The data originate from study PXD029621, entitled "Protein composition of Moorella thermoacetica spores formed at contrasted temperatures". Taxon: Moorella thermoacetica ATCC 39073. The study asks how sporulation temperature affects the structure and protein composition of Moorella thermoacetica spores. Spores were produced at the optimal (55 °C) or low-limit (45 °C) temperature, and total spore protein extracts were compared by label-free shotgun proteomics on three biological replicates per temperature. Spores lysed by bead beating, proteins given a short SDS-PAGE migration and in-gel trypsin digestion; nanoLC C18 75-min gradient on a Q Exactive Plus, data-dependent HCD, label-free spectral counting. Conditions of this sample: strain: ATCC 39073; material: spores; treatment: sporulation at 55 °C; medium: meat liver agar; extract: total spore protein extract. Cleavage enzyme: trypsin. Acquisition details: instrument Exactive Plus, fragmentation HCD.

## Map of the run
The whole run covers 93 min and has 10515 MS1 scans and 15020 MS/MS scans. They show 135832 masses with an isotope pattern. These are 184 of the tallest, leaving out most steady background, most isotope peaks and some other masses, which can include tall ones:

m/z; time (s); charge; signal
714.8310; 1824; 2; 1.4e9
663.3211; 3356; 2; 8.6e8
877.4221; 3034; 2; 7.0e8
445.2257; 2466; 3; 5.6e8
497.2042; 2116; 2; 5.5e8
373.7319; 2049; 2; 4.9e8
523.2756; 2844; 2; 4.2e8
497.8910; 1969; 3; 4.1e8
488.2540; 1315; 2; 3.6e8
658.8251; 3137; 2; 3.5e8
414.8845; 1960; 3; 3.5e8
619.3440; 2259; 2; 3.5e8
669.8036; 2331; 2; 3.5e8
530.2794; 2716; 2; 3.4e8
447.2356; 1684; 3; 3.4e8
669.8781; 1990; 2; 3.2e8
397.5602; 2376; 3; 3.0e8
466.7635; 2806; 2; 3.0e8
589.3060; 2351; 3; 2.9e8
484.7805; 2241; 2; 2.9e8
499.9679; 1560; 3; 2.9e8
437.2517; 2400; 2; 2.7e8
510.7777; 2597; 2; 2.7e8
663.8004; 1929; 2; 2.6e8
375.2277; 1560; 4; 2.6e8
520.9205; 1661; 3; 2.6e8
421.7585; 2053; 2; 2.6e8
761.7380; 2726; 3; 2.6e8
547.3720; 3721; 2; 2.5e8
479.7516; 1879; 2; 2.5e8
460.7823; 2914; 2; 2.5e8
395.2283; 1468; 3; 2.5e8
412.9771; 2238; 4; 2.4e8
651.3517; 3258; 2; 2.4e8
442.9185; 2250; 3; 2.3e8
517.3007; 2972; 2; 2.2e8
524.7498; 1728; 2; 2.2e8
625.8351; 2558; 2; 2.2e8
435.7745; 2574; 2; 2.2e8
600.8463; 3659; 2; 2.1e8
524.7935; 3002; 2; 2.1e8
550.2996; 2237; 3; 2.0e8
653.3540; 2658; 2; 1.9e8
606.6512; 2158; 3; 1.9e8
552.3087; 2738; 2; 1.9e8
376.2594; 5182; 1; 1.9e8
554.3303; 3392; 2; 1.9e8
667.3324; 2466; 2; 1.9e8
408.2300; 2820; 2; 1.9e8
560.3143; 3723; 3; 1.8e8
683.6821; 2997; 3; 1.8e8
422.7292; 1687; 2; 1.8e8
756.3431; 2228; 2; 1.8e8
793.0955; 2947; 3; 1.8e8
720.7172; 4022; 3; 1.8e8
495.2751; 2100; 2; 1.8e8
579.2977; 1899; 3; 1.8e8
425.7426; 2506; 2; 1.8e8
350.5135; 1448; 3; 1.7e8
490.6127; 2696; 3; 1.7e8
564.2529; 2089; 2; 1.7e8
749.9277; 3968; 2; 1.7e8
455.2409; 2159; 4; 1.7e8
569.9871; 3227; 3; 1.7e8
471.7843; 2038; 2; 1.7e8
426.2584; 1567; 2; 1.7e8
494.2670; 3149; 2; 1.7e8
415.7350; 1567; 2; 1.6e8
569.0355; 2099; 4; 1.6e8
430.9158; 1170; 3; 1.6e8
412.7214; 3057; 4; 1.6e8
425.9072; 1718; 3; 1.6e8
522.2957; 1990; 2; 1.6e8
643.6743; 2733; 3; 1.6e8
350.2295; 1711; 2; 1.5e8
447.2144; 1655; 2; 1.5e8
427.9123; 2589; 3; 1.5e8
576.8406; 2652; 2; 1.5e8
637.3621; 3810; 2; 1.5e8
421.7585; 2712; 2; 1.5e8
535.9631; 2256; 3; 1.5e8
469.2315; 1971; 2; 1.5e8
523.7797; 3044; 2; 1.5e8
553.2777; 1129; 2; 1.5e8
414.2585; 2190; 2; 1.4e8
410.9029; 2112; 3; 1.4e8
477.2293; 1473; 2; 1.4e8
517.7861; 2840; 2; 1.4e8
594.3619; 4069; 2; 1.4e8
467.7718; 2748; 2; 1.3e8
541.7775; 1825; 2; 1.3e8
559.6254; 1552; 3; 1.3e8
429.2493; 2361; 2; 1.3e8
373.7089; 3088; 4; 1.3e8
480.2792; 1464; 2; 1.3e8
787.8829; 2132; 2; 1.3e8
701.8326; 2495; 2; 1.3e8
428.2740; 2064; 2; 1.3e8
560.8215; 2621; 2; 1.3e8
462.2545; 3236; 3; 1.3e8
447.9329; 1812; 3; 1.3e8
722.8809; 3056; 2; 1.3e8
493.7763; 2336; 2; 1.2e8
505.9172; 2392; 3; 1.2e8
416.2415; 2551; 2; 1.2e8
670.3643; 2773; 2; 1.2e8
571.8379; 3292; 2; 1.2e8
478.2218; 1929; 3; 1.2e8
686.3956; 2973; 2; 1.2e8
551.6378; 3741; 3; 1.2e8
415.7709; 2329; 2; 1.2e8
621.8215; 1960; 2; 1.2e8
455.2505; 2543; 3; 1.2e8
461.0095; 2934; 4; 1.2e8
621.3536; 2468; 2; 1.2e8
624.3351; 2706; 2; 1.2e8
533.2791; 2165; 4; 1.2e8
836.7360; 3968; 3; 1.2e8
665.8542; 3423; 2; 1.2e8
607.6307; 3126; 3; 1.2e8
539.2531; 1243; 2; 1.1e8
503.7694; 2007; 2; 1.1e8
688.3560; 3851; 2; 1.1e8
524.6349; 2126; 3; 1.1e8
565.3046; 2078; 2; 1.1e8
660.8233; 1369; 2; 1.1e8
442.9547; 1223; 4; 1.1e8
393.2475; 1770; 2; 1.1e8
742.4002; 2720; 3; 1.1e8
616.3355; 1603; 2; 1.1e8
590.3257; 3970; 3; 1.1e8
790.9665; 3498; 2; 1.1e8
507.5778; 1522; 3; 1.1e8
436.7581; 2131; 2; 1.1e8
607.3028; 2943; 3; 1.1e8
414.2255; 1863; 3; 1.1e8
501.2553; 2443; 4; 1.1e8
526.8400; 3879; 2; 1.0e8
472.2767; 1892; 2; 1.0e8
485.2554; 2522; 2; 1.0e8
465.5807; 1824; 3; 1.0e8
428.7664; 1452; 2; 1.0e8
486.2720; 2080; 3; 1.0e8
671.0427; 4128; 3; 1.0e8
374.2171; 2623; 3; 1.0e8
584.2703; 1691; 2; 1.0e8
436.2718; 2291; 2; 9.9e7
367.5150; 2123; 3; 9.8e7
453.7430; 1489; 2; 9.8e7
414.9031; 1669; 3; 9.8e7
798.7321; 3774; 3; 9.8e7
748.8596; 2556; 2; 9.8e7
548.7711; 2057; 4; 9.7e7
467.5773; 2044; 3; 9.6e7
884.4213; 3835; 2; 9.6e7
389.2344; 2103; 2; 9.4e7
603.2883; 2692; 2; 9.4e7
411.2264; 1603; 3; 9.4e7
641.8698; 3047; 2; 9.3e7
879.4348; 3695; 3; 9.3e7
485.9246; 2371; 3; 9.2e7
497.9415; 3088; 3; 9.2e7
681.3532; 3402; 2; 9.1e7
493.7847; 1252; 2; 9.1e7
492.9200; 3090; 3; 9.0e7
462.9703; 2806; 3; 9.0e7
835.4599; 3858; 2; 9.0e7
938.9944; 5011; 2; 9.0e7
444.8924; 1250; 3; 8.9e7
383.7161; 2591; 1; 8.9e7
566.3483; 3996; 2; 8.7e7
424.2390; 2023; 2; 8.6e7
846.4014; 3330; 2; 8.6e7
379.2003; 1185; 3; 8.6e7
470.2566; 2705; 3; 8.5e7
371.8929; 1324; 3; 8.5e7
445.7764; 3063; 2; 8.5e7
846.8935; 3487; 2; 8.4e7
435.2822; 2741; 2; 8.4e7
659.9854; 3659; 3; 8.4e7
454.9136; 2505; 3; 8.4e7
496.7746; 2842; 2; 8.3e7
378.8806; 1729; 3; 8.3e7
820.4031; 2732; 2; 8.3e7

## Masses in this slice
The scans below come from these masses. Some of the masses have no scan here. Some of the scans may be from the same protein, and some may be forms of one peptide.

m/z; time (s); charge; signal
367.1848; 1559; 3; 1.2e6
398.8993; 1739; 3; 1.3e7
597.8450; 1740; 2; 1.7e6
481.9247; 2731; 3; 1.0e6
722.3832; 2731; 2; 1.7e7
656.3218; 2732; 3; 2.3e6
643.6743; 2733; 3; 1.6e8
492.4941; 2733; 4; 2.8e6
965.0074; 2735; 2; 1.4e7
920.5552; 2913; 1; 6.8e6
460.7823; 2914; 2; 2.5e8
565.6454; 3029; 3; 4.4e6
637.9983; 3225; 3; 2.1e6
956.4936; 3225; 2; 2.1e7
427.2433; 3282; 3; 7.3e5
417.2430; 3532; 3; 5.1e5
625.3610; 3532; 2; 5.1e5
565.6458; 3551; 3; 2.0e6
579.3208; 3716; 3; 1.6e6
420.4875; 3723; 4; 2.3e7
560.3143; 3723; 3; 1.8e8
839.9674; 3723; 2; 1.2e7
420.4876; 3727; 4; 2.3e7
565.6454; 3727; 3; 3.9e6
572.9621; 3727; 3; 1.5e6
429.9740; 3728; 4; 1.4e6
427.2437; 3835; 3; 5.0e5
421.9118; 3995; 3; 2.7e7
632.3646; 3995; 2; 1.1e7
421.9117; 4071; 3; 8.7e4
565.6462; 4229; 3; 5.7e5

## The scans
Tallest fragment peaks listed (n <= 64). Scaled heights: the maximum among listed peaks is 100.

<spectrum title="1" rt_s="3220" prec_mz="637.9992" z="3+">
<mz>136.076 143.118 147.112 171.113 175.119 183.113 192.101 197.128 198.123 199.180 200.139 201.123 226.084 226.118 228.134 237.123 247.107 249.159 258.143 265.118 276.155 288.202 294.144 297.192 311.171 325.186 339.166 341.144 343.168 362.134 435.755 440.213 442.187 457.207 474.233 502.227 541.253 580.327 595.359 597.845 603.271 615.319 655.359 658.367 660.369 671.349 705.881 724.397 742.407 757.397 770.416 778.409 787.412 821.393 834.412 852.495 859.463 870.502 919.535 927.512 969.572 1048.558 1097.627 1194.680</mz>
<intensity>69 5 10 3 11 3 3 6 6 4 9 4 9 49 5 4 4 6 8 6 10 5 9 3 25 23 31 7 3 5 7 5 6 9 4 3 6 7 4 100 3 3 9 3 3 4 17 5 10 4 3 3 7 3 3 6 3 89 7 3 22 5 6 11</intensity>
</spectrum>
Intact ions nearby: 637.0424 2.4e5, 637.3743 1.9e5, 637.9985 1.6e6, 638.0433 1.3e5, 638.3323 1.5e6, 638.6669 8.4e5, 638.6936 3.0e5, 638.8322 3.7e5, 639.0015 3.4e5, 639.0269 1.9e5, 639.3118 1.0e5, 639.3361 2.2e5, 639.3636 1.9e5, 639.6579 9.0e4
Fragment annotation:
147.112  y1 +K
276.155  y2 +E
660.369  y5 +RVE
870.502  y7 +PI
435.755  y7^2
969.572  y8 +V
1097.627  y9 +Q
1194.680  y10 +P
597.845  y10^2
655.359  y11^2 +D
705.881  y12^2 +T
787.412  y13^2 +Y
226.084  b2 +[-17.0265]-QN
339.166  b3 +L
502.227  b4 +Y
603.271  b5 +T
258.143  y2-18
852.495  y7-18
778.409  y13-18^2
311.171  a3
474.233  a4
197.128  int. VP
198.123  int. PQ-28
200.139  int. NL-28
226.118  int. PQ
228.134  int. NL
237.123  int. YT-28
247.107  int. YT-18
265.118  int. YT
325.186  int. PQV
341.144  int. DPQ
440.213  int. DPQV
595.359  int. PIRVE
724.397  int. PIRVEE
136.076  immonium Y
Leading candidate: [-17.0265]-QNLYTDPQVPIRVEEK - 99%

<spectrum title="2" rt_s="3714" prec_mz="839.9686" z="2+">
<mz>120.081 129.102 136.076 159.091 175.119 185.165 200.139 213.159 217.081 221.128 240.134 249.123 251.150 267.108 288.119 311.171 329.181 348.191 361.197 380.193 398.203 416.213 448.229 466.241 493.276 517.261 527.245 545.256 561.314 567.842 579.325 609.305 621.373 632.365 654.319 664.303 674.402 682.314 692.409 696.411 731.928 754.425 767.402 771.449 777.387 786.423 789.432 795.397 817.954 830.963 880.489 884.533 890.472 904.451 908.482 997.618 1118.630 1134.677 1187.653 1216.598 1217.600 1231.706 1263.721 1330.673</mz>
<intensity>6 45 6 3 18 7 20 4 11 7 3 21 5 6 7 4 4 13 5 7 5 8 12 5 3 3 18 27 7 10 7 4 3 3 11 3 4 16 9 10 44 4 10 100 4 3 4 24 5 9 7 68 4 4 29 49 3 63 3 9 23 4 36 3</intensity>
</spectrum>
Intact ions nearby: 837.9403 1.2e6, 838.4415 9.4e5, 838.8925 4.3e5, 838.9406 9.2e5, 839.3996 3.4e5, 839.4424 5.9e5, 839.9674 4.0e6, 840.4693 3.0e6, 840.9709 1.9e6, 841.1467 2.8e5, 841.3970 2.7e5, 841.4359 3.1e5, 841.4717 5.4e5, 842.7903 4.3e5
Fragment annotation:
175.119  y1 +R
361.197  y2 +W
448.229  y3 +S
561.314  y4 +L
674.402  y5 +L
771.449  y6 +P
884.533  y7 +L
997.618  y8 +L
1134.677  y9 +H
567.842  y9^2
1263.721  y10 +E
632.365  y10^2
696.411  y11^2 +K
731.928  y12^2 +A
217.081  b2 +TD
288.119  b3 +A
416.213  b4 +K
545.256  b5 +E
682.314  b6 +H
795.397  b7 +L
398.203  b7^2
908.482  b8 +L
1231.706  b11 +PLL
754.425  y6-17
527.245  b5-18
664.303  b6-18
777.387  b7-18
890.472  b8-18
517.261  a5
654.319  a6
767.402  a7
880.489  a8
830.963  precursor-18^2
200.139  int. AK
251.150  int. HL
267.108  int. EH
311.171  int. AKE-18
329.181  int. AKE
380.193  int. EHL
466.241  int. AKEH
493.276  int. EHLL
159.091  immonium W
Leading candidate: TDAKEHLLPLLSWR - 99%

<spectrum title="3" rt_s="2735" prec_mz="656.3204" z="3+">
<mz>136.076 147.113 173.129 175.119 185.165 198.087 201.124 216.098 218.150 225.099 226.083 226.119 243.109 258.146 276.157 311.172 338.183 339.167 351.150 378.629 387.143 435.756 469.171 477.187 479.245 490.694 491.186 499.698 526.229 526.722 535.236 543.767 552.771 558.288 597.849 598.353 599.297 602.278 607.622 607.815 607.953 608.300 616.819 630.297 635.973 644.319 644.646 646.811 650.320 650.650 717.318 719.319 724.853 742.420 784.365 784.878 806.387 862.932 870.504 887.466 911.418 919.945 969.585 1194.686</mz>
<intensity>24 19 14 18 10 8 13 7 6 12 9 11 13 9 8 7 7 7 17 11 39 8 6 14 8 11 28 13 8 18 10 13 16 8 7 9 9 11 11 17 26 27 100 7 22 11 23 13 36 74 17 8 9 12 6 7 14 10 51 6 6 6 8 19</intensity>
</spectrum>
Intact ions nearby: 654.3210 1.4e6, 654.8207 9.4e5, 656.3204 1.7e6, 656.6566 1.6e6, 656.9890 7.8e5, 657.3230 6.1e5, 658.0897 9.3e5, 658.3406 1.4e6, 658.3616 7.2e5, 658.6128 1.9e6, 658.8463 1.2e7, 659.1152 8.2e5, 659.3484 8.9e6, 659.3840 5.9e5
Against scan 1, this peptide measures about 54.96 Da heavier. The peaks in common include that scan's y1, y2, y7, y7^2, y8, y10 and y10^2.
Fragment annotation:
147.113  y1 +K
276.157  y2 +E
870.504  y7
435.756  y7^2
969.585  y8 +V
1194.686  y10 +PQ
597.849  y10^2
724.853  y12^2 +TD[+37.9469]
806.387  y13^2 +Y
862.932  y14^2 +L
919.945  y15^2 +N
243.109  b2 +QN
258.146  y2-18
225.099  b2-18
226.083  b2-17
338.183  b3-18
339.167  b3-17
650.320  precursor-18^3
650.650  precursor-17^3
136.076  immonium Y
598.353  y10^2 isotope
Leading candidate: QNLYTDPQVPIRVEEK, carrying a calcium ion in place of two protons (+37.947 Da) at an undetermined site - 90%

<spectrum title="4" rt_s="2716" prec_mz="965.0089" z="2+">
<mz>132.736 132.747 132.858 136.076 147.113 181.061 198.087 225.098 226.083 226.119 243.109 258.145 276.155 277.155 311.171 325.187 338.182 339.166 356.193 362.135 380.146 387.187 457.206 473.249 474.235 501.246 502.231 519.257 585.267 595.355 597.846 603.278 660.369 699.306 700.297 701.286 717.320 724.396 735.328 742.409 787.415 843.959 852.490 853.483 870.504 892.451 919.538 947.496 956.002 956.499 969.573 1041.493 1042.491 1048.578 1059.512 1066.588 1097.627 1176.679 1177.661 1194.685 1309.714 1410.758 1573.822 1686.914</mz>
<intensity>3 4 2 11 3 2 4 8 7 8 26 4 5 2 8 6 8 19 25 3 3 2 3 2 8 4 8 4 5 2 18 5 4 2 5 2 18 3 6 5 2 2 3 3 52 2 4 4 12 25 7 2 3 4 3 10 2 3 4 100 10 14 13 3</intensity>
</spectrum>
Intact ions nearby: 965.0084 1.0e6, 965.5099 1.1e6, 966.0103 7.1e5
Against scan 1, this peptide measures about 17.03 Da heavier. Shared peaks include that scan's y2, y5, y7, y8, y9, y10, y10^2 and y13^2. Shifted by that mass: scan 1's b2 to 243.109, b3 to 356.193, b4 to 519.257.
Fragment annotation:
147.113  y1 +K
276.155  y2 +E
660.369  y5 +RVE
870.504  y7 +PI
969.573  y8 +V
1097.627  y9 +Q
1194.685  y10 +P
597.846  y10^2
1309.714  y11 +D
1410.758  y12 +T
1573.822  y13 +Y
787.415  y13^2
1686.914  y14 +L
843.959  y14^2
243.109  b2 +QN
356.193  b3 +L
519.257  b4 +Y
735.328  b6 +TD
1059.512  b9 +PQV
258.145  y2-18
387.187  y3-18
852.490  y7-18
853.483  y7-17
1176.679  y10-18
1177.661  y10-17
225.098  b2-18
226.083  b2-17
338.182  b3-18
339.166  b3-17
501.246  b4-18
502.231  b4-17
603.278  b5-17
717.320  b6-18
1041.493  b9-18
1042.491  b9-17
956.002  precursor-18^2
956.499  precursor-17^2
226.119  int. PQ
277.155  int. LY
325.187  int. PQV
362.135  int. YTD-18
380.146  int. YTD
595.355  int. PIRVE
724.396  int. PIRVEE
136.076  immonium Y
Leading candidate: QNLYTDPQVPIRVEEK - 99%

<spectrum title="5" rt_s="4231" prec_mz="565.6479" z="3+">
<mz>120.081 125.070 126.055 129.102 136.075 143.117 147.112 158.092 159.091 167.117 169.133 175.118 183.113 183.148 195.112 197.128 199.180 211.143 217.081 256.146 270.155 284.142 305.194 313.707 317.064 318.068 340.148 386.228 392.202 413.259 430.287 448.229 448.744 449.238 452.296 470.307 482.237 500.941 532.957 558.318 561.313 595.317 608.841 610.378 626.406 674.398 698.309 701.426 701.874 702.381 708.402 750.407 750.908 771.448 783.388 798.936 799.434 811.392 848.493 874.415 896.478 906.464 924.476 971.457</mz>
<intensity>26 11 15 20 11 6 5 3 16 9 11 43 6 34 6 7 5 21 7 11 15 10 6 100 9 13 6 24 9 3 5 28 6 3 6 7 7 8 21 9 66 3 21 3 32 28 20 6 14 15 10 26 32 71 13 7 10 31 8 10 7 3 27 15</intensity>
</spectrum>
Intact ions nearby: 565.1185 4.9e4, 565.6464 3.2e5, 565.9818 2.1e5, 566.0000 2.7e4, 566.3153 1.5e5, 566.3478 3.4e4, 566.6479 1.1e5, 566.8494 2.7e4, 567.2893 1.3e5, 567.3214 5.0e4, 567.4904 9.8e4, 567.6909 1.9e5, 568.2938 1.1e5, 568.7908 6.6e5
Against scan 2, this peptide measures about 16.00 Da heavier. Shared peaks include scan 2's b2, y1, y3, y4, y5 and y6. Shifted by that mass: scan 2's b6 to 698.309, b7 to 811.392, b8 to 924.476.
Fragment annotation:
175.118  y1 +R
448.229  y3 +SW
561.313  y4 +L
674.398  y5 +L
771.448  y6 +P
386.228  y6^2
217.081  b2 +TD
698.309  b6
811.392  b7 +L
924.476  b8 +L
158.092  y1-17
906.464  b8-18
896.478  a8
482.237  int. AKEH[+15.9949]
159.091  immonium W
Leading candidate: TDAKEH[+15.9949]LLPLLSWR - 70%; or anything else - 30%

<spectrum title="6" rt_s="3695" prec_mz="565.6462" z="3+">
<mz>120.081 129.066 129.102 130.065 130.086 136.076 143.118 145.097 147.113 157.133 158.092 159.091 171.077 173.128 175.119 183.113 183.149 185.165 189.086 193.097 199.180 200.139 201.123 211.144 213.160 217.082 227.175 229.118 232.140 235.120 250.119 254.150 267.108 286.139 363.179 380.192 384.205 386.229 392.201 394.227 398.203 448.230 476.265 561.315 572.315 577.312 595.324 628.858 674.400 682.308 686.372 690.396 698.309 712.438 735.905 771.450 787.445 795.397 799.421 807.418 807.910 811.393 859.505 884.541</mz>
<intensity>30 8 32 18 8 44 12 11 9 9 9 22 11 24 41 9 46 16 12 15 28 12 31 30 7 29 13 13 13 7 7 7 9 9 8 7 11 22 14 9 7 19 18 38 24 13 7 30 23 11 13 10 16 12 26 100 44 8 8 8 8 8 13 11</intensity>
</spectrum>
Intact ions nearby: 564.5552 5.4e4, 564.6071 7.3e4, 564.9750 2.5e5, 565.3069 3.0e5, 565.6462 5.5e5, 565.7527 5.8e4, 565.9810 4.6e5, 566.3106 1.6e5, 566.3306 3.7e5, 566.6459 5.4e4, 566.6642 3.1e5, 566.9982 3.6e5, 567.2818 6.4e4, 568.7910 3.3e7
Compared with scan 2, this peptide measures about 15.99 Da heavier. Recurring here: scan 2's b2, y1, y3, y4, y5, y6 and y7. Moved by the same mass: that scan's b6 to 698.309, b7 to 811.393.
Fragment annotation:
175.119  y1 +R
448.230  y3 +SW
561.315  y4 +L
674.400  y5 +L
771.450  y6 +P
386.229  y6^2
884.541  y7 +L
217.082  b2 +TD
698.309  b6
811.393  b7 +L
158.092  y1-17
398.203  b4-18
189.086  a2
159.091  immonium W
Leading candidate: TDAKEH[+15.9949]LLPLLSWR - 70%; or anything else - 30%

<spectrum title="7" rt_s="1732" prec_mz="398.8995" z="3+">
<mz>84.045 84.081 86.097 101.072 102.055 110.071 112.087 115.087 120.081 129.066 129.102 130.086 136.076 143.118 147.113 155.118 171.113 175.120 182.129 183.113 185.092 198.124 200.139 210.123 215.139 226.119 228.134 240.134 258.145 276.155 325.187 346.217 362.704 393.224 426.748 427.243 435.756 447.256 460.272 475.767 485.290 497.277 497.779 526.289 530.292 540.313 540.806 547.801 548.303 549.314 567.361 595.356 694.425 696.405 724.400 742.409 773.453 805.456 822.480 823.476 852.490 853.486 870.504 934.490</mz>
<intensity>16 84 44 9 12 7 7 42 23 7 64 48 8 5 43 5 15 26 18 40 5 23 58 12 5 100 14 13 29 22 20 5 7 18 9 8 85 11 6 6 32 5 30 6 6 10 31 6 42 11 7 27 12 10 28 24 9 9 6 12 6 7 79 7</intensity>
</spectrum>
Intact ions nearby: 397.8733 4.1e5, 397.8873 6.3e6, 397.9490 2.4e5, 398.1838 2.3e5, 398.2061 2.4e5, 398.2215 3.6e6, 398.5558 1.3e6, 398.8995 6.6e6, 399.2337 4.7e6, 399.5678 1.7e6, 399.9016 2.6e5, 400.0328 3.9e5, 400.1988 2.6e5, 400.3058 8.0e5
Against scan 4, this peptide measures about 734.33 Da lighter. The peaks in common include scan 4's y1, y2 and y7. Shifted by that mass: that scan's b9 to 325.187 (b3 here).
Fragment annotation:
147.113  y1 +K
276.155  y2 +E
773.453  y6
870.504  y7 +P
435.756  y7^2
485.290  y8^2 +V
549.314  y9^2 +Q
226.119  b2 +PQ
325.187  b3 +V
346.217  b6^2 +PIR
460.272  b8^2 +VE
129.102  y1-18
130.086  y1-17
258.145  y2-18
852.490  y7-18
853.486  y7-17
426.748  y7-18^2
427.243  y7-17^2
540.313  y9-18^2
540.806  y9-17^2
198.124  a2
393.224  precursor-17^3
200.139  int. QV-28
228.134  int. QV
595.356  int. PIRVE
724.400  int. PIRVEE
84.045  immonium E-18
84.081  immonium K-17
86.097  immonium L/I
101.072  immonium Q
102.055  immonium E
112.087  immonium R-17
Leading candidate: PQVPIRVEEK - 99%

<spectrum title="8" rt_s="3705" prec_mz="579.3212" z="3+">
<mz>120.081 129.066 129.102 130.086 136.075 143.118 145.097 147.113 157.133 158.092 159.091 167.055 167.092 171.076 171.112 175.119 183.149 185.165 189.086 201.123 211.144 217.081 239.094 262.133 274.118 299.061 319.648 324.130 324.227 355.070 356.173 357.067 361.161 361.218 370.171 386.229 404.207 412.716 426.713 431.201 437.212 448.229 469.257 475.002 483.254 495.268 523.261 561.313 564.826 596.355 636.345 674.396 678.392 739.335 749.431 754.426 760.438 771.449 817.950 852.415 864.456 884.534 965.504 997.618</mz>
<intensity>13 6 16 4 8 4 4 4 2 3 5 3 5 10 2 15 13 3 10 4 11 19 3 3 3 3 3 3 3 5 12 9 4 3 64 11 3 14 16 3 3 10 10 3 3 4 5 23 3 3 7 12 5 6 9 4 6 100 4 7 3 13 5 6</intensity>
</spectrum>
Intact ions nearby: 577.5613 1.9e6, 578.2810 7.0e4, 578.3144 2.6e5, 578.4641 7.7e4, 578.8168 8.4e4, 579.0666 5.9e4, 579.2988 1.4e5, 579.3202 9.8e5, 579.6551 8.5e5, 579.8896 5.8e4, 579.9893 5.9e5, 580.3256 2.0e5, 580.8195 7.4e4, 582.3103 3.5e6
Compared with scan 2, the neutral mass is about 57.02 Da heavier. Shared peaks include that scan's b2, y1, y3, y4, y5, y6, y7 and y8. Moved by the same mass, divided by the ion's charge: that scan's b6 to 739.335, b7 to 852.415, b7^2 to 426.713, b8 to 965.504, y9^2 to 596.355.
Fragment annotation:
175.119  y1 +R
448.229  y3 +SW
561.313  y4 +L
674.396  y5 +L
771.449  y6 +P
386.229  y6^2
884.534  y7 +L
997.618  y8 +L
596.355  y9^2 +H[+57.0215]
760.438  y12^2 +AKE
817.950  y13^2 +D
217.081  b2 +TD
739.335  b6
370.171  b6^2
852.415  b7 +L
426.713  b7^2
965.504  b8 +L
483.254  b8^2
158.092  y1-17
431.201  y3-17
754.426  y6-17
189.086  a2
183.149  int. LP-28
201.123  int. LS
211.144  int. LP
274.118  int. SW
324.130  int. EH[+57.0215]
324.227  int. LLP
437.212  int. EH[+57.0215]L
523.261  int. AKEH[+57.0215]
159.091  immonium W
Leading candidate: TDAKEH[+57.0215]LLPLLSWR - 80%; or anything else - 20%

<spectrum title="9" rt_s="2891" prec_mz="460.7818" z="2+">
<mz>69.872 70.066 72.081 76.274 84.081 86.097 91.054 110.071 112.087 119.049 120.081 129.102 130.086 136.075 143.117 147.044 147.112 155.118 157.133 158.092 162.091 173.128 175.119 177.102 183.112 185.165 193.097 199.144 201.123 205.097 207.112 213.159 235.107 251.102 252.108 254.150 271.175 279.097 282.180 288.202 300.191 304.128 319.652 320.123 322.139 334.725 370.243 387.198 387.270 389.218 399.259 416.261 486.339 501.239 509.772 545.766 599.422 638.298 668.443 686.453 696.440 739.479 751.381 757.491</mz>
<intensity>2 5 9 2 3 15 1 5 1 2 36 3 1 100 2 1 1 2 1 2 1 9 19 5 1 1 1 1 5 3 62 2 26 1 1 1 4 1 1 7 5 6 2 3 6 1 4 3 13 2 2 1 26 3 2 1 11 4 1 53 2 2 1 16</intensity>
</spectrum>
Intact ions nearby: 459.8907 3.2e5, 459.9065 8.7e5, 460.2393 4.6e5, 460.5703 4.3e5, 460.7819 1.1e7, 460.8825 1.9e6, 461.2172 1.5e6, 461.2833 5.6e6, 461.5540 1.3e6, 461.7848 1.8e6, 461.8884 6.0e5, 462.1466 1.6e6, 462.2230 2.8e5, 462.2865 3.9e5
Fragment annotation:
175.119  y1 +R
288.202  y2 +L
387.270  y3 +V
486.339  y4 +V
599.422  y5 +L
686.453  y6 +S
757.491  y7 +A
235.107  b2 +YA
322.139  b3 +S
158.092  y1-17
271.175  y2-17
370.243  y3-17
668.443  y6-18
334.725  y6-18^2
739.479  y7-18
304.128  b3-18
207.112  a2
173.128  int. SL-28
183.112  int. SL-18
185.165  int. LV-28
199.144  int. VV
201.123  int. SL
213.159  int. LV
282.180  int. SLV-18
300.191  int. SLV
399.259  int. SLVV
72.081  immonium V
86.097  immonium L/I
112.087  immonium R-17
136.075  immonium Y
Leading candidate: YASLVVLR - 99%
Further peaks fit a co-eluting peptide: FGFDYIHNPDR/3 at m/z 460.88, with b2 205.097, y3 387.198, y4 501.239, y5 638.298, y6 751.381

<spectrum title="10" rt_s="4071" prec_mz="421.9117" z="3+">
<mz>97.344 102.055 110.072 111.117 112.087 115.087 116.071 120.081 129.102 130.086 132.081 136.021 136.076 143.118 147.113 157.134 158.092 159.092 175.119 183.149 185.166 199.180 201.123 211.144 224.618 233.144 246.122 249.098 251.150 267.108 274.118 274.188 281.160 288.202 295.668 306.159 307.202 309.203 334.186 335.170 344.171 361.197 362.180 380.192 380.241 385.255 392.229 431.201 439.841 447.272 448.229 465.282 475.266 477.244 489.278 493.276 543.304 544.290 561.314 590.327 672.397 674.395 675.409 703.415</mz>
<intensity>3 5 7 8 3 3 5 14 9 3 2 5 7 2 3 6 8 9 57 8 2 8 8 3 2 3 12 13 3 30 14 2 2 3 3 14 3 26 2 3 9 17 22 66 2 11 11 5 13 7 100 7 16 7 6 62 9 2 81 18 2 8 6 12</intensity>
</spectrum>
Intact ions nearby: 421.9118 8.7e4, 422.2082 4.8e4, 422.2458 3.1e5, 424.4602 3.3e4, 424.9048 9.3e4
Relative to scan 2, the neutral mass is about 415.21 Da lighter. Recurring here: that scan's y1, y2, y3, y4 and y5. Shifted by that mass: scan 2's b6 to 267.108 (b2 here), b7 to 380.192 (b3 here), b8 to 493.276 (b4 here).
Fragment annotation:
175.119  y1 +R
361.197  y2 +W
448.229  y3 +S
224.618  y3^2
561.314  y4 +L
281.160  y4^2
674.395  y5 +L
267.108  b2 +EH
380.192  b3 +L
493.276  b4 +L
590.327  b5 +P
295.668  b5^2
703.415  b6 +L
158.092  y1-17
344.171  y2-17
431.201  y3-17
543.304  y4-18
544.290  y4-17
249.098  b2-18
362.180  b3-18
475.266  b4-18
102.055  a1
465.282  a4
183.149  int. LP-28
201.123  int. LS
211.144  int. LP
246.122  int. SW-28
251.150  int. HL
274.118  int. SW
110.072  immonium H
112.087  immonium R-17
159.092  immonium W
Leading candidate: EHLLPLLSWR - 99%

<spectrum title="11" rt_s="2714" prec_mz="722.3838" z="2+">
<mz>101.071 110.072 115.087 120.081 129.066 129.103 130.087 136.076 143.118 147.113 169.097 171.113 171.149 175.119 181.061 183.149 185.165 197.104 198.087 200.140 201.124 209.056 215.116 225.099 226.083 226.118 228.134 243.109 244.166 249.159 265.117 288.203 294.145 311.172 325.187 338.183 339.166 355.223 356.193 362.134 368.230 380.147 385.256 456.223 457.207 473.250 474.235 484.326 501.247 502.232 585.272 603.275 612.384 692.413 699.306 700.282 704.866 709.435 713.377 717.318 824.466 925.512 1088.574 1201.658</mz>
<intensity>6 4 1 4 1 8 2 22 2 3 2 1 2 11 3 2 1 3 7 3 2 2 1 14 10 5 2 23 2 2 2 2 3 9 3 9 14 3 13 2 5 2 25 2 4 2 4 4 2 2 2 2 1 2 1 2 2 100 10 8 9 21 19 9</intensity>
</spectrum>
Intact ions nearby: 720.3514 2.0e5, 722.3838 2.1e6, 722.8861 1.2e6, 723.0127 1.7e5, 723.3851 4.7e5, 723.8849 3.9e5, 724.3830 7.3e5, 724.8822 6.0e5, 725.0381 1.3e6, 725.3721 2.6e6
Relative to scan 4, the neutral mass is about 485.25 Da lighter. Recurring here: scan 4's b2 and b3. Shifted by that mass: scan 4's y5 to 175.119 (y1 here), y7 to 385.256 (y3 here), y8 to 484.326 (y4 here), y9 to 612.384 (y5 here), y10 to 709.435 (y6 here).
Fragment annotation:
175.119  y1 +R
288.203  y2 +I
385.256  y3 +P
484.326  y4 +V
612.384  y5 +Q
709.435  y6 +P
355.223  y6^2
824.466  y7 +D
925.512  y8 +T
1088.574  y9 +Y
1201.658  y10 +L
243.109  b2 +QN
356.193  b3 +L
368.230  y3-17
692.413  y6-17
225.099  b2-18
226.083  b2-17
338.183  b3-18
339.166  b3-17
501.247  b4-18
502.232  b4-17
603.275  b5-17
717.318  b6-18
101.071  a1
215.116  a2
713.377  precursor-18^2
200.140  int. NL-28
226.118  int. PQ
228.134  int. NL
265.117  int. YT
325.187  int. PQV
362.134  int. YTD-18
380.147  int. YTD
136.076  immonium Y
Leading candidate: QNLYTDPQVPIR - 99%

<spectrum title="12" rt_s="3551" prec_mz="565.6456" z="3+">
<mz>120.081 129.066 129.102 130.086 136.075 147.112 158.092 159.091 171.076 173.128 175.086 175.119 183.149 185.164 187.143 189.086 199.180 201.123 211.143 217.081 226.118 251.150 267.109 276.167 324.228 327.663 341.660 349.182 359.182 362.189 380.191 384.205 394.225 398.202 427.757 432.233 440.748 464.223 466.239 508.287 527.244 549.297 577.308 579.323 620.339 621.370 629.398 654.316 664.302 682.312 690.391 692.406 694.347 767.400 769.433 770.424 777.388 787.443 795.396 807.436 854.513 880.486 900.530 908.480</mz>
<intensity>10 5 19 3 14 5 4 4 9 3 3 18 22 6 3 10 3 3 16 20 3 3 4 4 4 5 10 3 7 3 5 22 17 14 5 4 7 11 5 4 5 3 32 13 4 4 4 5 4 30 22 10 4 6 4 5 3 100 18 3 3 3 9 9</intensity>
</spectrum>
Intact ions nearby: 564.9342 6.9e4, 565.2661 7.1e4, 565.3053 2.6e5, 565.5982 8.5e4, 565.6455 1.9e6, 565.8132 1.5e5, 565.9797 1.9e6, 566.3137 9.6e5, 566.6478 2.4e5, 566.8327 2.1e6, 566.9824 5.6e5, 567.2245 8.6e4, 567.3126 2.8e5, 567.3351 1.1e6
Compared with scan 2, the neutral mass is about 15.99 Da heavier. Shared peaks include that scan's b2, b6, b7, b7^2, b8 and y1. Shifted by that mass: scan 2's y3 to 464.223, y4 to 577.308, y5 to 690.391, y6 to 787.443, y7 to 900.530.
Fragment annotation:
175.119  y1 +R
464.223  y3 +SW[+15.9949]
577.308  y4 +L
690.391  y5 +L
787.443  y6 +P
394.225  y6^2
900.530  y7 +L
217.081  b2 +TD
682.312  b6
341.660  b6^2
795.396  b7 +L
398.202  b7^2
908.480  b8 +L
158.092  y1-17
359.182  y2-18
769.433  y6-18
770.424  y6-17
527.244  b5-18
664.302  b6-18
777.388  b7-18
189.086  a2
654.316  a6
767.400  a7
880.486  a8
173.128  int. LS-28
183.149  int. LP-28
201.123  int. LS
211.143  int. LP
251.150  int. HL
267.109  int. EH
324.228  int. LLP
380.191  int. EHL
466.239  int. AKEH
508.287  int. KEHL
159.091  immonium W
Leading candidate: TDAKEHLLPLLSW[+15.9949]R - 75%; or anything else - 25%

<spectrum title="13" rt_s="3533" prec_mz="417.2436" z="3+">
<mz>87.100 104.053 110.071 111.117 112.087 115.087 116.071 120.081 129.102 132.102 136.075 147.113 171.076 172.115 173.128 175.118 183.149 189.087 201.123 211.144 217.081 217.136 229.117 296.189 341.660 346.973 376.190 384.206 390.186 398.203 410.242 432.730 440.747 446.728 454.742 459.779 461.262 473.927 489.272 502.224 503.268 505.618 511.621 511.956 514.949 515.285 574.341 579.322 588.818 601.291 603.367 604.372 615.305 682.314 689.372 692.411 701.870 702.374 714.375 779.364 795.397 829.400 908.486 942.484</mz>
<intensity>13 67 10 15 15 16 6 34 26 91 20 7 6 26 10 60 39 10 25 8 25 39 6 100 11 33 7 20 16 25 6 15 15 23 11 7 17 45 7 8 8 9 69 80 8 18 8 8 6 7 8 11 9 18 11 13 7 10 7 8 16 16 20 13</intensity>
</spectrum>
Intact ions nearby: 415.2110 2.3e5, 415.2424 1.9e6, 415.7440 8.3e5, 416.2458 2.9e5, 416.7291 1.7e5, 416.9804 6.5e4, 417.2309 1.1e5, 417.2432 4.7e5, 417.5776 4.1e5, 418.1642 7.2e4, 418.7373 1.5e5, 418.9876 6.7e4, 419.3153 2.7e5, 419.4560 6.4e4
Against scan 2, the neutral mass is about 429.21 Da lighter. The peaks in common include that scan's b2, b6, b7, b7^2 and b8. Moved by the same mass: scan 2's y4 to 132.102 (y1 here).
Fragment annotation:
132.102  y1 +L
217.081  b2 +TD
682.314  b6
341.660  b6^2
795.397  b7 +L
398.203  b7^2
908.486  b8 +L
454.742  b8^2
503.268  b9^2 +P
189.087  a2
110.071  immonium H
Leading candidate: TDAKEHLLPLL - 99%

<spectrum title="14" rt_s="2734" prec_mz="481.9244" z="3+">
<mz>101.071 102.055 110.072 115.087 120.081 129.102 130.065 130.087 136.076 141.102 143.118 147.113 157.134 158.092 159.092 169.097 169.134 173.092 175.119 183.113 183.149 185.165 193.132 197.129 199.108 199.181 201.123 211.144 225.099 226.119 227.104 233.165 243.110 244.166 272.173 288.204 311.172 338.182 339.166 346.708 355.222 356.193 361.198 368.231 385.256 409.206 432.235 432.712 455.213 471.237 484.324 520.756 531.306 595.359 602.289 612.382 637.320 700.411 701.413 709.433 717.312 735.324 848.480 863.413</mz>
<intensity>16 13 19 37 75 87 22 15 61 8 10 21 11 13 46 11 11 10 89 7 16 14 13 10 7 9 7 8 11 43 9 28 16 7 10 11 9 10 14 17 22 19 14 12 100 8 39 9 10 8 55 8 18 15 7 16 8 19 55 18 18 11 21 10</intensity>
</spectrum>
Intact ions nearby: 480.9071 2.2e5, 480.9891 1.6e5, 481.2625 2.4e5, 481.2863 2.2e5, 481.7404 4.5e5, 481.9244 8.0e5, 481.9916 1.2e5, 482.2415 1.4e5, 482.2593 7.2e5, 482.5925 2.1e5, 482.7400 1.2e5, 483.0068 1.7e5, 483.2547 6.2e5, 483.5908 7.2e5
Same neutral mass as scan 11, in a different charge state and at about the same time. The peaks in common include scan 11's b3, y1, y2, y3, y4, y5, y6 and y6^2.
Fragment annotation:
175.119  y1 +R
288.204  y2 +I
385.256  y3 +P
193.132  y3^2
484.324  y4 +V
612.382  y5 +Q
709.433  y6 +P
355.222  y6^2
243.110  b2 +QN
356.193  b3 +L
158.092  y1-17
368.231  y3-17
595.359  y5-17
346.708  y6-17^2
225.099  b2-18
338.182  b3-18
339.166  b3-17
602.289  b5-18
101.071  a1
169.134  int. VP-28
183.149  int. PI-28
197.129  int. VP
211.144  int. PI
226.119  int. PQ
136.076  immonium Y
Leading candidate: QNLYTDPQVPIR - 99%

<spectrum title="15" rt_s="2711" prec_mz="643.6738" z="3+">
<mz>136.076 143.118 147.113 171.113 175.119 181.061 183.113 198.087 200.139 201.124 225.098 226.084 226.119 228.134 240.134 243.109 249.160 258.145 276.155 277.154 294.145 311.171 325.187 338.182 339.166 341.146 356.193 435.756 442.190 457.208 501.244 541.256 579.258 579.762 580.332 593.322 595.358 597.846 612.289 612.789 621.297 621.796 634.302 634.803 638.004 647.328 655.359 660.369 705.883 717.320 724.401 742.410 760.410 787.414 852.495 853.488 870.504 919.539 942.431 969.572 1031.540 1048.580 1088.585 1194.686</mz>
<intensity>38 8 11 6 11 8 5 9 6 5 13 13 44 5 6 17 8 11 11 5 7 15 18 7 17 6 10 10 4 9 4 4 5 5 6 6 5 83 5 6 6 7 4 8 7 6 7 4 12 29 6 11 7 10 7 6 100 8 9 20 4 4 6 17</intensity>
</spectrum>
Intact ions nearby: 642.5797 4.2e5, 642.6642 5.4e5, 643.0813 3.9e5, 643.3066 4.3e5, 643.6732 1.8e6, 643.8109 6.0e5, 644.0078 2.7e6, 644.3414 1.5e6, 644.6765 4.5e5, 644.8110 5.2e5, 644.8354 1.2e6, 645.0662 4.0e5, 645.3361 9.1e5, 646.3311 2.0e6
Same neutral mass as scan 4, in a different charge state and at about the same time. The peaks in common include scan 4's y1, y2, y5, y7, y8, y10, y10^2 and y13^2.
Fragment annotation:
147.113  y1 +K
276.155  y2 +E
660.369  y5 +RVE
870.504  y7 +PI
435.756  y7^2
969.572  y8 +V
1194.686  y10 +PQ
597.846  y10^2
655.359  y11^2 +D
705.883  y12^2 +T
787.414  y13^2 +Y
243.109  b2 +QN
356.193  b3 +L
258.145  y2-18
852.495  y7-18
225.098  b2-18
226.084  b2-17
338.182  b3-18
339.166  b3-17
501.244  b4-18
717.320  b6-18
942.431  b8-18
638.004  precursor-17^3
200.139  int. NL-28
226.119  int. PQ
228.134  int. NL
249.160  int. LY-28
277.154  int. LY
325.187  int. PQV
341.146  int. DPQ
442.190  int. TDPQ
595.358  int. PIRVE
724.401  int. PIRVEE
136.076  immonium Y
Leading candidate: QNLYTDPQVPIRVEEK - 99%

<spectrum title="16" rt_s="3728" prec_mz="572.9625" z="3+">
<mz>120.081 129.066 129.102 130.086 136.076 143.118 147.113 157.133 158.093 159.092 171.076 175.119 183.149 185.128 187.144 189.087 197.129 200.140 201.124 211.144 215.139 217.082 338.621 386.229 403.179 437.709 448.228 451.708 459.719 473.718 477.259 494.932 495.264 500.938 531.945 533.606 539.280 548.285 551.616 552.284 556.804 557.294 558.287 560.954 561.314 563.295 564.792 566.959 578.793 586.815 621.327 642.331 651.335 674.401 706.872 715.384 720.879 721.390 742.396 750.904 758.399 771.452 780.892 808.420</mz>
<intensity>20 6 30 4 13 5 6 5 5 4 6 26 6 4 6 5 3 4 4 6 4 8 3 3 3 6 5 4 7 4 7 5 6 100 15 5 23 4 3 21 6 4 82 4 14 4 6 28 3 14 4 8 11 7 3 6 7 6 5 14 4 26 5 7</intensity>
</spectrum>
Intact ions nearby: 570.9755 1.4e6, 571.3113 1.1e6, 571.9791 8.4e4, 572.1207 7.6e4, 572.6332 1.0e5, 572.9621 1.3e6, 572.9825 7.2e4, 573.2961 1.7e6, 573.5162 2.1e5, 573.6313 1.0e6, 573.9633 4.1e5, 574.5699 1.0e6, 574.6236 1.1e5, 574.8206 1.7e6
Against scan 2, the neutral mass is about 37.94 Da heavier. Recurring here: scan 2's b2, y1, y3, y4, y5 and y6. Moved by the same mass, divided by the ion's charge: that scan's y10^2 to 651.335, y11^2 to 715.384, y12^2 to 750.904.
Fragment annotation:
175.119  y1 +R
448.228  y3 +SW
561.314  y4 +L
674.401  y5 +L
771.452  y6 +P
386.229  y6^2
651.335  y10^2
715.384  y11^2 +K
477.259  y11^3
750.904  y12^2 +A
500.938  y12^3
808.420  y13^2 +D
539.280  y13^3
217.082  b2 +TD
473.718  b8^2
578.793  b10^2 +PL
158.093  y1-17
642.331  y10-18^2
706.872  y11-17^2
742.396  y12-17^2
189.087  a2
566.959  precursor-18^3
159.092  immonium W
Leading candidate: TDAKEHLLPLLSWR, carrying a calcium ion in place of two protons (+37.947 Da) at an undetermined site - 90%

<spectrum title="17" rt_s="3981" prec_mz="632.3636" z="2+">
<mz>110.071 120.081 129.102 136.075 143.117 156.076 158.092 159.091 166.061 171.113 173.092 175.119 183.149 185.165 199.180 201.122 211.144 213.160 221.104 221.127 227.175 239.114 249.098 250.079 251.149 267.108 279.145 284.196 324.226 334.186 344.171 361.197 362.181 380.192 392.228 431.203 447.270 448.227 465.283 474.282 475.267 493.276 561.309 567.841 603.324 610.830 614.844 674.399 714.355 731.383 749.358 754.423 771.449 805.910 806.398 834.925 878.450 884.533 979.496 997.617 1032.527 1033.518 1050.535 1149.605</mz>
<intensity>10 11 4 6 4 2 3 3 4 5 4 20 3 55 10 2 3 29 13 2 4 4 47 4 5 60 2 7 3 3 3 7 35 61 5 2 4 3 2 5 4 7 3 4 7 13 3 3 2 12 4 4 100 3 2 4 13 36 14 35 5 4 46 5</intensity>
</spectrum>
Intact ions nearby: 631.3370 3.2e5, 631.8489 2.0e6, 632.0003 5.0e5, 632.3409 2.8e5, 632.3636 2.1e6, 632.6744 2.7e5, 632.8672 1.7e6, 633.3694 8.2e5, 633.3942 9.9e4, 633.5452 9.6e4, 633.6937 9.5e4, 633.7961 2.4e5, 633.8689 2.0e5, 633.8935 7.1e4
Same neutral mass as scan 10, at another charge, but 2 min earlier. Recurring here: that scan's b2, b3, b4, y1, y2, y3, y4 and y5.
Fragment annotation:
175.119  y1 +R
361.197  y2 +W
448.227  y3 +S
561.309  y4 +L
674.399  y5 +L
771.449  y6 +P
884.533  y7 +L
997.617  y8 +L
567.841  y9^2 +H
267.108  b2 +EH
380.192  b3 +L
493.276  b4 +L
158.092  y1-17
344.171  y2-17
431.203  y3-17
754.423  y6-17
249.098  b2-18
362.181  b3-18
475.267  b4-18
239.114  a2
465.283  a4
183.149  int. LP-28
199.180  int. LL-28
201.122  int. LS
211.144  int. LP
227.175  int. LL
251.149  int. HL
324.226  int. LLP
110.071  immonium H
159.091  immonium W
Leading candidate: EHLLPLLSWR - 99%
Further peaks fit a co-eluting peptide: IVATFQELWR/2 at m/z 631.85, with b2 213.160, b3 284.196, y3 474.282, y4 603.324, y5 731.383, y6 878.450, y7 979.496, y8 1050.535, y9 1149.605

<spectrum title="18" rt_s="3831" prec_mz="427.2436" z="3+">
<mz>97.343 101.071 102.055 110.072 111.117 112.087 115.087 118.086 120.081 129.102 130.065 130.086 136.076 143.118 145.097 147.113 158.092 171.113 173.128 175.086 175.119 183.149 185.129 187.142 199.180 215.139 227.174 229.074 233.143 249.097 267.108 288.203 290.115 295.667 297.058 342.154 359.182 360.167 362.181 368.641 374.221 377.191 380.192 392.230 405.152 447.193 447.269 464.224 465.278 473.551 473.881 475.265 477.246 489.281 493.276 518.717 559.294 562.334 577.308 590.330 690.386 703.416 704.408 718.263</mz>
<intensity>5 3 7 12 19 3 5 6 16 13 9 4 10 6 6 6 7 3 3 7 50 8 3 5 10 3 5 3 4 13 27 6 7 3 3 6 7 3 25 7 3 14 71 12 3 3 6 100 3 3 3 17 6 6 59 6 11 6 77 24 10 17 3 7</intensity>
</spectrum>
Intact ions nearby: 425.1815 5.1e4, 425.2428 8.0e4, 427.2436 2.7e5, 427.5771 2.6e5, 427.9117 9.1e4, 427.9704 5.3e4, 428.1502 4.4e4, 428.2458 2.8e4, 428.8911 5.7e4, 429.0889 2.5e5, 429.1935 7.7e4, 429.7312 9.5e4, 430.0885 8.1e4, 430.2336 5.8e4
Against scan 10, this peptide measures about 16.00 Da heavier. Shared peaks include scan 10's b2, b3, b4, b5, b5^2, b6 and y1. Shifted by that mass: scan 10's y2 to 377.191, y3 to 464.224, y4 to 577.308, y5 to 690.386.
Fragment annotation:
175.119  y1 +R
377.191  y2 +W[+15.9949]
464.224  y3 +S
577.308  y4 +L
690.386  y5 +L
267.108  b2 +EH
380.192  b3 +L
493.276  b4 +L
590.330  b5 +P
295.667  b5^2
703.416  b6 +L
158.092  y1-17
359.182  y2-18
360.167  y2-17
447.193  y3-17
559.294  y4-18
249.097  b2-18
362.181  b3-18
475.265  b4-18
102.055  a1
465.278  a4
562.334  a5
199.180  int. LL-28
227.174  int. LL
290.115  int. SW[+15.9949]
110.072  immonium H
112.087  immonium R-17
Leading candidate: EHLLPLLSW[+15.9949]R - 90%

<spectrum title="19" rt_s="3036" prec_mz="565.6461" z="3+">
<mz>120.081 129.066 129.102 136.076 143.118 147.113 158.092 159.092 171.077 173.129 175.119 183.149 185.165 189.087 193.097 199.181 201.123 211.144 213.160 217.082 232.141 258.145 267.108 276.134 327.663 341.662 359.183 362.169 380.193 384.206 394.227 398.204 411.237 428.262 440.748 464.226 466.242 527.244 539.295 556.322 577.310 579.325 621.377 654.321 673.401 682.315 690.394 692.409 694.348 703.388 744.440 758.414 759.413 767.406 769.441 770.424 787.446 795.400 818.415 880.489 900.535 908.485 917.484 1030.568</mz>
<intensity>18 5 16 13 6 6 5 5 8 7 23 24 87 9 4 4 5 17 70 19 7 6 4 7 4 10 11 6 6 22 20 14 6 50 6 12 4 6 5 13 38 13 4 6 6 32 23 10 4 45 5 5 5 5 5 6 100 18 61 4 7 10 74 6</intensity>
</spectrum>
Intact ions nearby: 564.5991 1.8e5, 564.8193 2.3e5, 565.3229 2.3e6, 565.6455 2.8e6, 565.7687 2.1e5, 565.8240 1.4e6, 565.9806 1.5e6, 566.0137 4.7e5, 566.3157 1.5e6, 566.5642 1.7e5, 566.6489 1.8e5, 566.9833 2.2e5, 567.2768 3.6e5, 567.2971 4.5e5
Against scan 2, the neutral mass is about 15.99 Da heavier. Recurring here: that scan's b2, b6, b7, b7^2, b8 and y1. Shifted by that mass: scan 2's y3 to 464.226, y4 to 577.310, y5 to 690.394, y6 to 787.446, y7 to 900.535.
Fragment annotation:
175.119  y1 +R
464.226  y3 +SW[+15.9949]
577.310  y4 +L
690.394  y5 +L
787.446  y6 +P
394.227  y6^2
900.535  y7 +L
217.082  b2 +TD
682.315  b6
341.662  b6^2
795.400  b7 +L
398.204  b7^2
908.485  b8 +L
158.092  y1-17
359.183  y2-18
769.441  y6-18
770.424  y6-17
527.244  b5-18
189.087  a2
654.321  a6
767.406  a7
880.489  a8
380.193  int. EHL
466.242  int. AKEH
159.092  immonium W
Leading candidate: TDAKEHLLPLLSW[+15.9949]R - 75%; or anything else - 25%

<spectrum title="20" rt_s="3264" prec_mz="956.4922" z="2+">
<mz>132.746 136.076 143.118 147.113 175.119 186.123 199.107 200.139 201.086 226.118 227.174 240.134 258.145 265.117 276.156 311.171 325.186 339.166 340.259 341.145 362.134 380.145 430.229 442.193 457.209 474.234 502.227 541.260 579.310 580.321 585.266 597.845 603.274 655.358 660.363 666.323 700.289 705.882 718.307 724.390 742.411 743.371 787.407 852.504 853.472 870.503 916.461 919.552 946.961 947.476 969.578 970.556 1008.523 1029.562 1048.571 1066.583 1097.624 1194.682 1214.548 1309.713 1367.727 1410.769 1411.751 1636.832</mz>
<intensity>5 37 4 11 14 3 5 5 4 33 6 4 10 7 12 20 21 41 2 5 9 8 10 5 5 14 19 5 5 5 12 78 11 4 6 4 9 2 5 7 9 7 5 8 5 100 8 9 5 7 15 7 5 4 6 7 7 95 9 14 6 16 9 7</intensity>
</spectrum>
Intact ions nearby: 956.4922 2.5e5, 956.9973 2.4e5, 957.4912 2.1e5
Same neutral mass as scan 1, in a different charge state. Shared peaks include that scan's y7, y8, y9, y10, y10^2, y11^2, y12^2 and y13^2.
Fragment annotation:
147.113  y1 +K
276.156  y2 +E
660.363  y5 +RVE
870.503  y7 +PI
969.578  y8 +V
1097.624  y9 +Q
1194.682  y10 +P
597.845  y10^2
1309.713  y11 +D
655.358  y11^2
1410.769  y12 +T
705.882  y12^2
787.407  y13^2 +Y
339.166  b3 +[-17.0265]-QNL
502.227  b4 +Y
603.274  b5 +T
718.307  b6 +D
1636.832  b14
258.145  y2-18
852.504  y7-18
853.472  y7-17
585.266  b5-18
700.289  b6-18
311.171  a3
474.234  a4
947.476  precursor-18^2
226.118  int. PQ
265.117  int. YT
325.186  int. PQV
341.145  int. DPQ
362.134  int. YTD-18
380.145  int. YTD
442.193  int. TDPQ
136.076  immonium Y
Leading candidate: [-17.0265]-QNLYTDPQVPIRVEEK - 99%

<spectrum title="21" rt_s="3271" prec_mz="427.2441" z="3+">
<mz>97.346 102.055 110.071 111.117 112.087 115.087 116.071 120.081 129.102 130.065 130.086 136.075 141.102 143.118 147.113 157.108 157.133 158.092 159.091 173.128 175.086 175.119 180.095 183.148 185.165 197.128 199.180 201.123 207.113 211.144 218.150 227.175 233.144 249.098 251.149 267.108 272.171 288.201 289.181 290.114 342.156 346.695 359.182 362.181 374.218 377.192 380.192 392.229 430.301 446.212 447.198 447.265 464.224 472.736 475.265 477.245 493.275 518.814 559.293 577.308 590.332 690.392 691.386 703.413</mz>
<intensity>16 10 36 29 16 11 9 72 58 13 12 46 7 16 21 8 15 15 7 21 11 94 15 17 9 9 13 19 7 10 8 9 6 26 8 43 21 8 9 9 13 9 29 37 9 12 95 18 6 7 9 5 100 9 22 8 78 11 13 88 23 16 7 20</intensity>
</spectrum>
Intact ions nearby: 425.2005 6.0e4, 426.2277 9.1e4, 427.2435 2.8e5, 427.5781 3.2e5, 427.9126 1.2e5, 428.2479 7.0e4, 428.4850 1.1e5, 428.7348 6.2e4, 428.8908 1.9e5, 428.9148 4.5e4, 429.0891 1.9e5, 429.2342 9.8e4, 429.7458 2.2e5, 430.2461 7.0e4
Same precursor as scan 18, but 9 min earlier. Recurring here: that scan's b4, b5, b6, y1, y2, y3, y4 and y5.
Fragment annotation:
175.119  y1 +R
377.192  y2 +W[+15.9949]
464.224  y3 +S
577.308  y4 +L
690.392  y5 +L
267.108  b2 +EH
380.192  b3 +L
493.275  b4 +L
590.332  b5 +P
703.413  b6 +L
157.108  y1-18
158.092  y1-17
359.182  y2-18
446.212  y3-18
447.198  y3-17
559.293  y4-18
249.098  b2-18
362.181  b3-18
475.265  b4-18
102.055  a1
173.128  int. LS-28
183.148  int. LP-28
199.180  int. LL-28
201.123  int. LS
211.144  int. LP
227.175  int. LL
251.149  int. HL
290.114  int. SW[+15.9949]
110.071  immonium H
112.087  immonium R-17
159.091  immonium W
Leading candidate: EHLLPLLSW[+15.9949]R - 90%

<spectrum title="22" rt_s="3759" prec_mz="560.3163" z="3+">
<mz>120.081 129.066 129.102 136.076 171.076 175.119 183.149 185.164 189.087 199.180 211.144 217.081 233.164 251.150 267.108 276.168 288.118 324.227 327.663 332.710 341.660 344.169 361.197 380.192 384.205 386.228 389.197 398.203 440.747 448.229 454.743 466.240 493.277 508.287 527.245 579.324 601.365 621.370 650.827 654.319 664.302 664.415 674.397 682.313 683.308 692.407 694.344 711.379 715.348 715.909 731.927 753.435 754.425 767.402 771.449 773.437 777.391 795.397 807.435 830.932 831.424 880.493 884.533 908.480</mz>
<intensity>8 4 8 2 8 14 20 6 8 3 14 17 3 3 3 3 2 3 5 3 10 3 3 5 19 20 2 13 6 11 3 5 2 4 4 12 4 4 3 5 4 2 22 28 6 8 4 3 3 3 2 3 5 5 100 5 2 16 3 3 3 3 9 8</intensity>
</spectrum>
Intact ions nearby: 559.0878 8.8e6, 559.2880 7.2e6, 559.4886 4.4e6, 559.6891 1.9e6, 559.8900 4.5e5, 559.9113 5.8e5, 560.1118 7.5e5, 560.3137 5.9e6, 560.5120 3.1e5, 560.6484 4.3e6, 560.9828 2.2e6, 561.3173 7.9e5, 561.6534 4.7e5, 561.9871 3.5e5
The same neutral mass as scan 2, in a different charge state. Recurring here: scan 2's b8, y1, y2, y3, y5, y6, y7 and y12^2.
Fragment annotation:
175.119  y1 +R
361.197  y2 +W
448.229  y3 +S
674.397  y5 +LL
771.449  y6 +P
386.228  y6^2
884.533  y7 +L
731.927  y12^2
217.081  b2 +TD
288.118  b3 +A
682.313  b6 +KEH
341.660  b6^2
795.397  b7 +L
398.203  b7^2
908.480  b8 +L
454.743  b8^2
344.169  y2-17
753.435  y6-18
754.425  y6-17
527.245  b5-18
664.302  b6-18
777.391  b7-18
389.197  b7-18^2
189.087  a2
654.319  a6
767.402  a7
183.149  int. LP-28
211.144  int. LP
251.150  int. HL
267.108  int. EH
324.227  int. LLP
380.192  int. EHL
466.240  int. AKEH
493.277  int. EHLL
508.287  int. KEHL
Leading candidate: TDAKEHLLPLLSWR - 99%

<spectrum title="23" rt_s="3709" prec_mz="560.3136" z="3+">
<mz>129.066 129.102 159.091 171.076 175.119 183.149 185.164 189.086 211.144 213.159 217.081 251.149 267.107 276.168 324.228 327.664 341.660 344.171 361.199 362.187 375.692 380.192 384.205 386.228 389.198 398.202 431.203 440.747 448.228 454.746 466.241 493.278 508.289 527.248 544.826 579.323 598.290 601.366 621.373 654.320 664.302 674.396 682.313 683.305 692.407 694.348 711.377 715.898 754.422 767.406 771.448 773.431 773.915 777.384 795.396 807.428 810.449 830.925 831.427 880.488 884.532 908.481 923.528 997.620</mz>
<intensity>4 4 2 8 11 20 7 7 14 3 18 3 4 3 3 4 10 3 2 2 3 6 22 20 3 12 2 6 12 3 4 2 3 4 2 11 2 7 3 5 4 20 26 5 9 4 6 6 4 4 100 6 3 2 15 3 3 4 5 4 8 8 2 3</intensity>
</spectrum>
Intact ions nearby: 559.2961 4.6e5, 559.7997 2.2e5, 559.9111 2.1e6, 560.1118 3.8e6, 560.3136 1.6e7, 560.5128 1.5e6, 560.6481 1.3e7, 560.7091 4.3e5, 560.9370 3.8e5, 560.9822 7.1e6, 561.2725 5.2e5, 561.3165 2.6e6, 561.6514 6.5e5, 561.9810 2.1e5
The same neutral mass as scan 2, at another charge and at about the same time. Recurring here: that scan's b8, y1, y2, y3, y5, y6, y7 and y8.
Fragment annotation:
175.119  y1 +R
361.199  y2 +W
448.228  y3 +S
674.396  y5 +LL
771.448  y6 +P
386.228  y6^2
884.532  y7 +L
997.620  y8 +L
217.081  b2 +TD
682.313  b6
341.660  b6^2
795.396  b7 +L
398.202  b7^2
908.481  b8 +L
454.746  b8^2
344.171  y2-17
431.203  y3-17
754.422  y6-17
527.248  b5-18
664.302  b6-18
777.384  b7-18
389.198  b7-18^2
189.086  a2
654.320  a6
767.406  a7
880.488  a8
183.149  int. LP-28
211.144  int. LP
251.149  int. HL
267.107  int. EH
324.228  int. LLP
380.192  int. EHL
466.241  int. AKEH
493.278  int. EHLL
508.289  int. KEHL
159.091  immonium W
Leading candidate: TDAKEHLLPLLSWR - 99%

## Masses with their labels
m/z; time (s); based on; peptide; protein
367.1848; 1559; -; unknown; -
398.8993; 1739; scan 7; PQVPIRVEEK; acsC
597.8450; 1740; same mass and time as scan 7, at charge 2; PQVPIRVEEK; acsC
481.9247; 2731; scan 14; QNLYTDPQVPIR; acsC
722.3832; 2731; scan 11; QNLYTDPQVPIR; acsC
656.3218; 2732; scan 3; QNLYTDPQVPIRVEEK plus a calcium ion in place of two protons (+37.947 Da), site not determined; acsC
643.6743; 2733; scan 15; QNLYTDPQVPIRVEEK; acsC
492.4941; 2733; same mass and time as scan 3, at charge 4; QNLYTDPQVPIRVEEK + a calcium ion in place of two protons (+37.947 Da) (site open); acsC
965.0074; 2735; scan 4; QNLYTDPQVPIRVEEK; acsC
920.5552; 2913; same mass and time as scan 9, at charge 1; YASLVVLR; acsC
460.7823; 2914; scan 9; YASLVVLR; acsC
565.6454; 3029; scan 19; TDAKEHLLPLLSW[+15.9949]R (uncertain); acsC, if the peptide is right
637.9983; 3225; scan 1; [-17.0265]-QNLYTDPQVPIRVEEK; acsC
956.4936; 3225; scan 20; [-17.0265]-QNLYTDPQVPIRVEEK; acsC
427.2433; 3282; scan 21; EHLLPLLSW[+15.9949]R; acsC
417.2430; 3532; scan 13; TDAKEHLLPLL; acsC
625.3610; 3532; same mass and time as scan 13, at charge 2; TDAKEHLLPLL; acsC
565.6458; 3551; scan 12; TDAKEHLLPLLSW[+15.9949]R (uncertain); acsC, if the peptide is right
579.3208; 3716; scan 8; TDAKEH[+57.0215]LLPLLSWR (uncertain); acsC, if the peptide is right
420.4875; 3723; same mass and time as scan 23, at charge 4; TDAKEHLLPLLSWR; acsC
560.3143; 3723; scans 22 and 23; TDAKEHLLPLLSWR; acsC
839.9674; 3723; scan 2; TDAKEHLLPLLSWR; acsC
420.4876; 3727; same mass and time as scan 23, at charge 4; TDAKEHLLPLLSWR; acsC
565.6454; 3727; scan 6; TDAKEH[+15.9949]LLPLLSWR (uncertain); acsC, if the peptide is right
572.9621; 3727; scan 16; TDAKEHLLPLLSWR plus a calcium ion in place of two protons (+37.947 Da), site not determined; acsC
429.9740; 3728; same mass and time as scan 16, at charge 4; TDAKEHLLPLLSWR and a calcium ion in place of two protons (+37.947 Da), position not fixed by the fragments; acsC
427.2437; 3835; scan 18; EHLLPLLSW[+15.9949]R; acsC
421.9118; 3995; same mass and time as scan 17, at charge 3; EHLLPLLSWR; acsC
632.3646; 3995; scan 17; EHLLPLLSWR; acsC
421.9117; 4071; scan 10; EHLLPLLSWR; acsC
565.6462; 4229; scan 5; TDAKEH[+15.9949]LLPLLSWR (uncertain); acsC, if the peptide is right

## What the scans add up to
- Scans 1, 2, 3, 4, 7, 9, 10, 11, 13, 14, 15, 16, 17, 18, 20, 21, 22 and 23: 7 peptides of Corrinoid/iron-sulfur protein large subunit (acsC, Q07340). These scans cover residues 287-324 of its 446 residues. Scans 5, 6, 8, 12 and 19 may belong here too.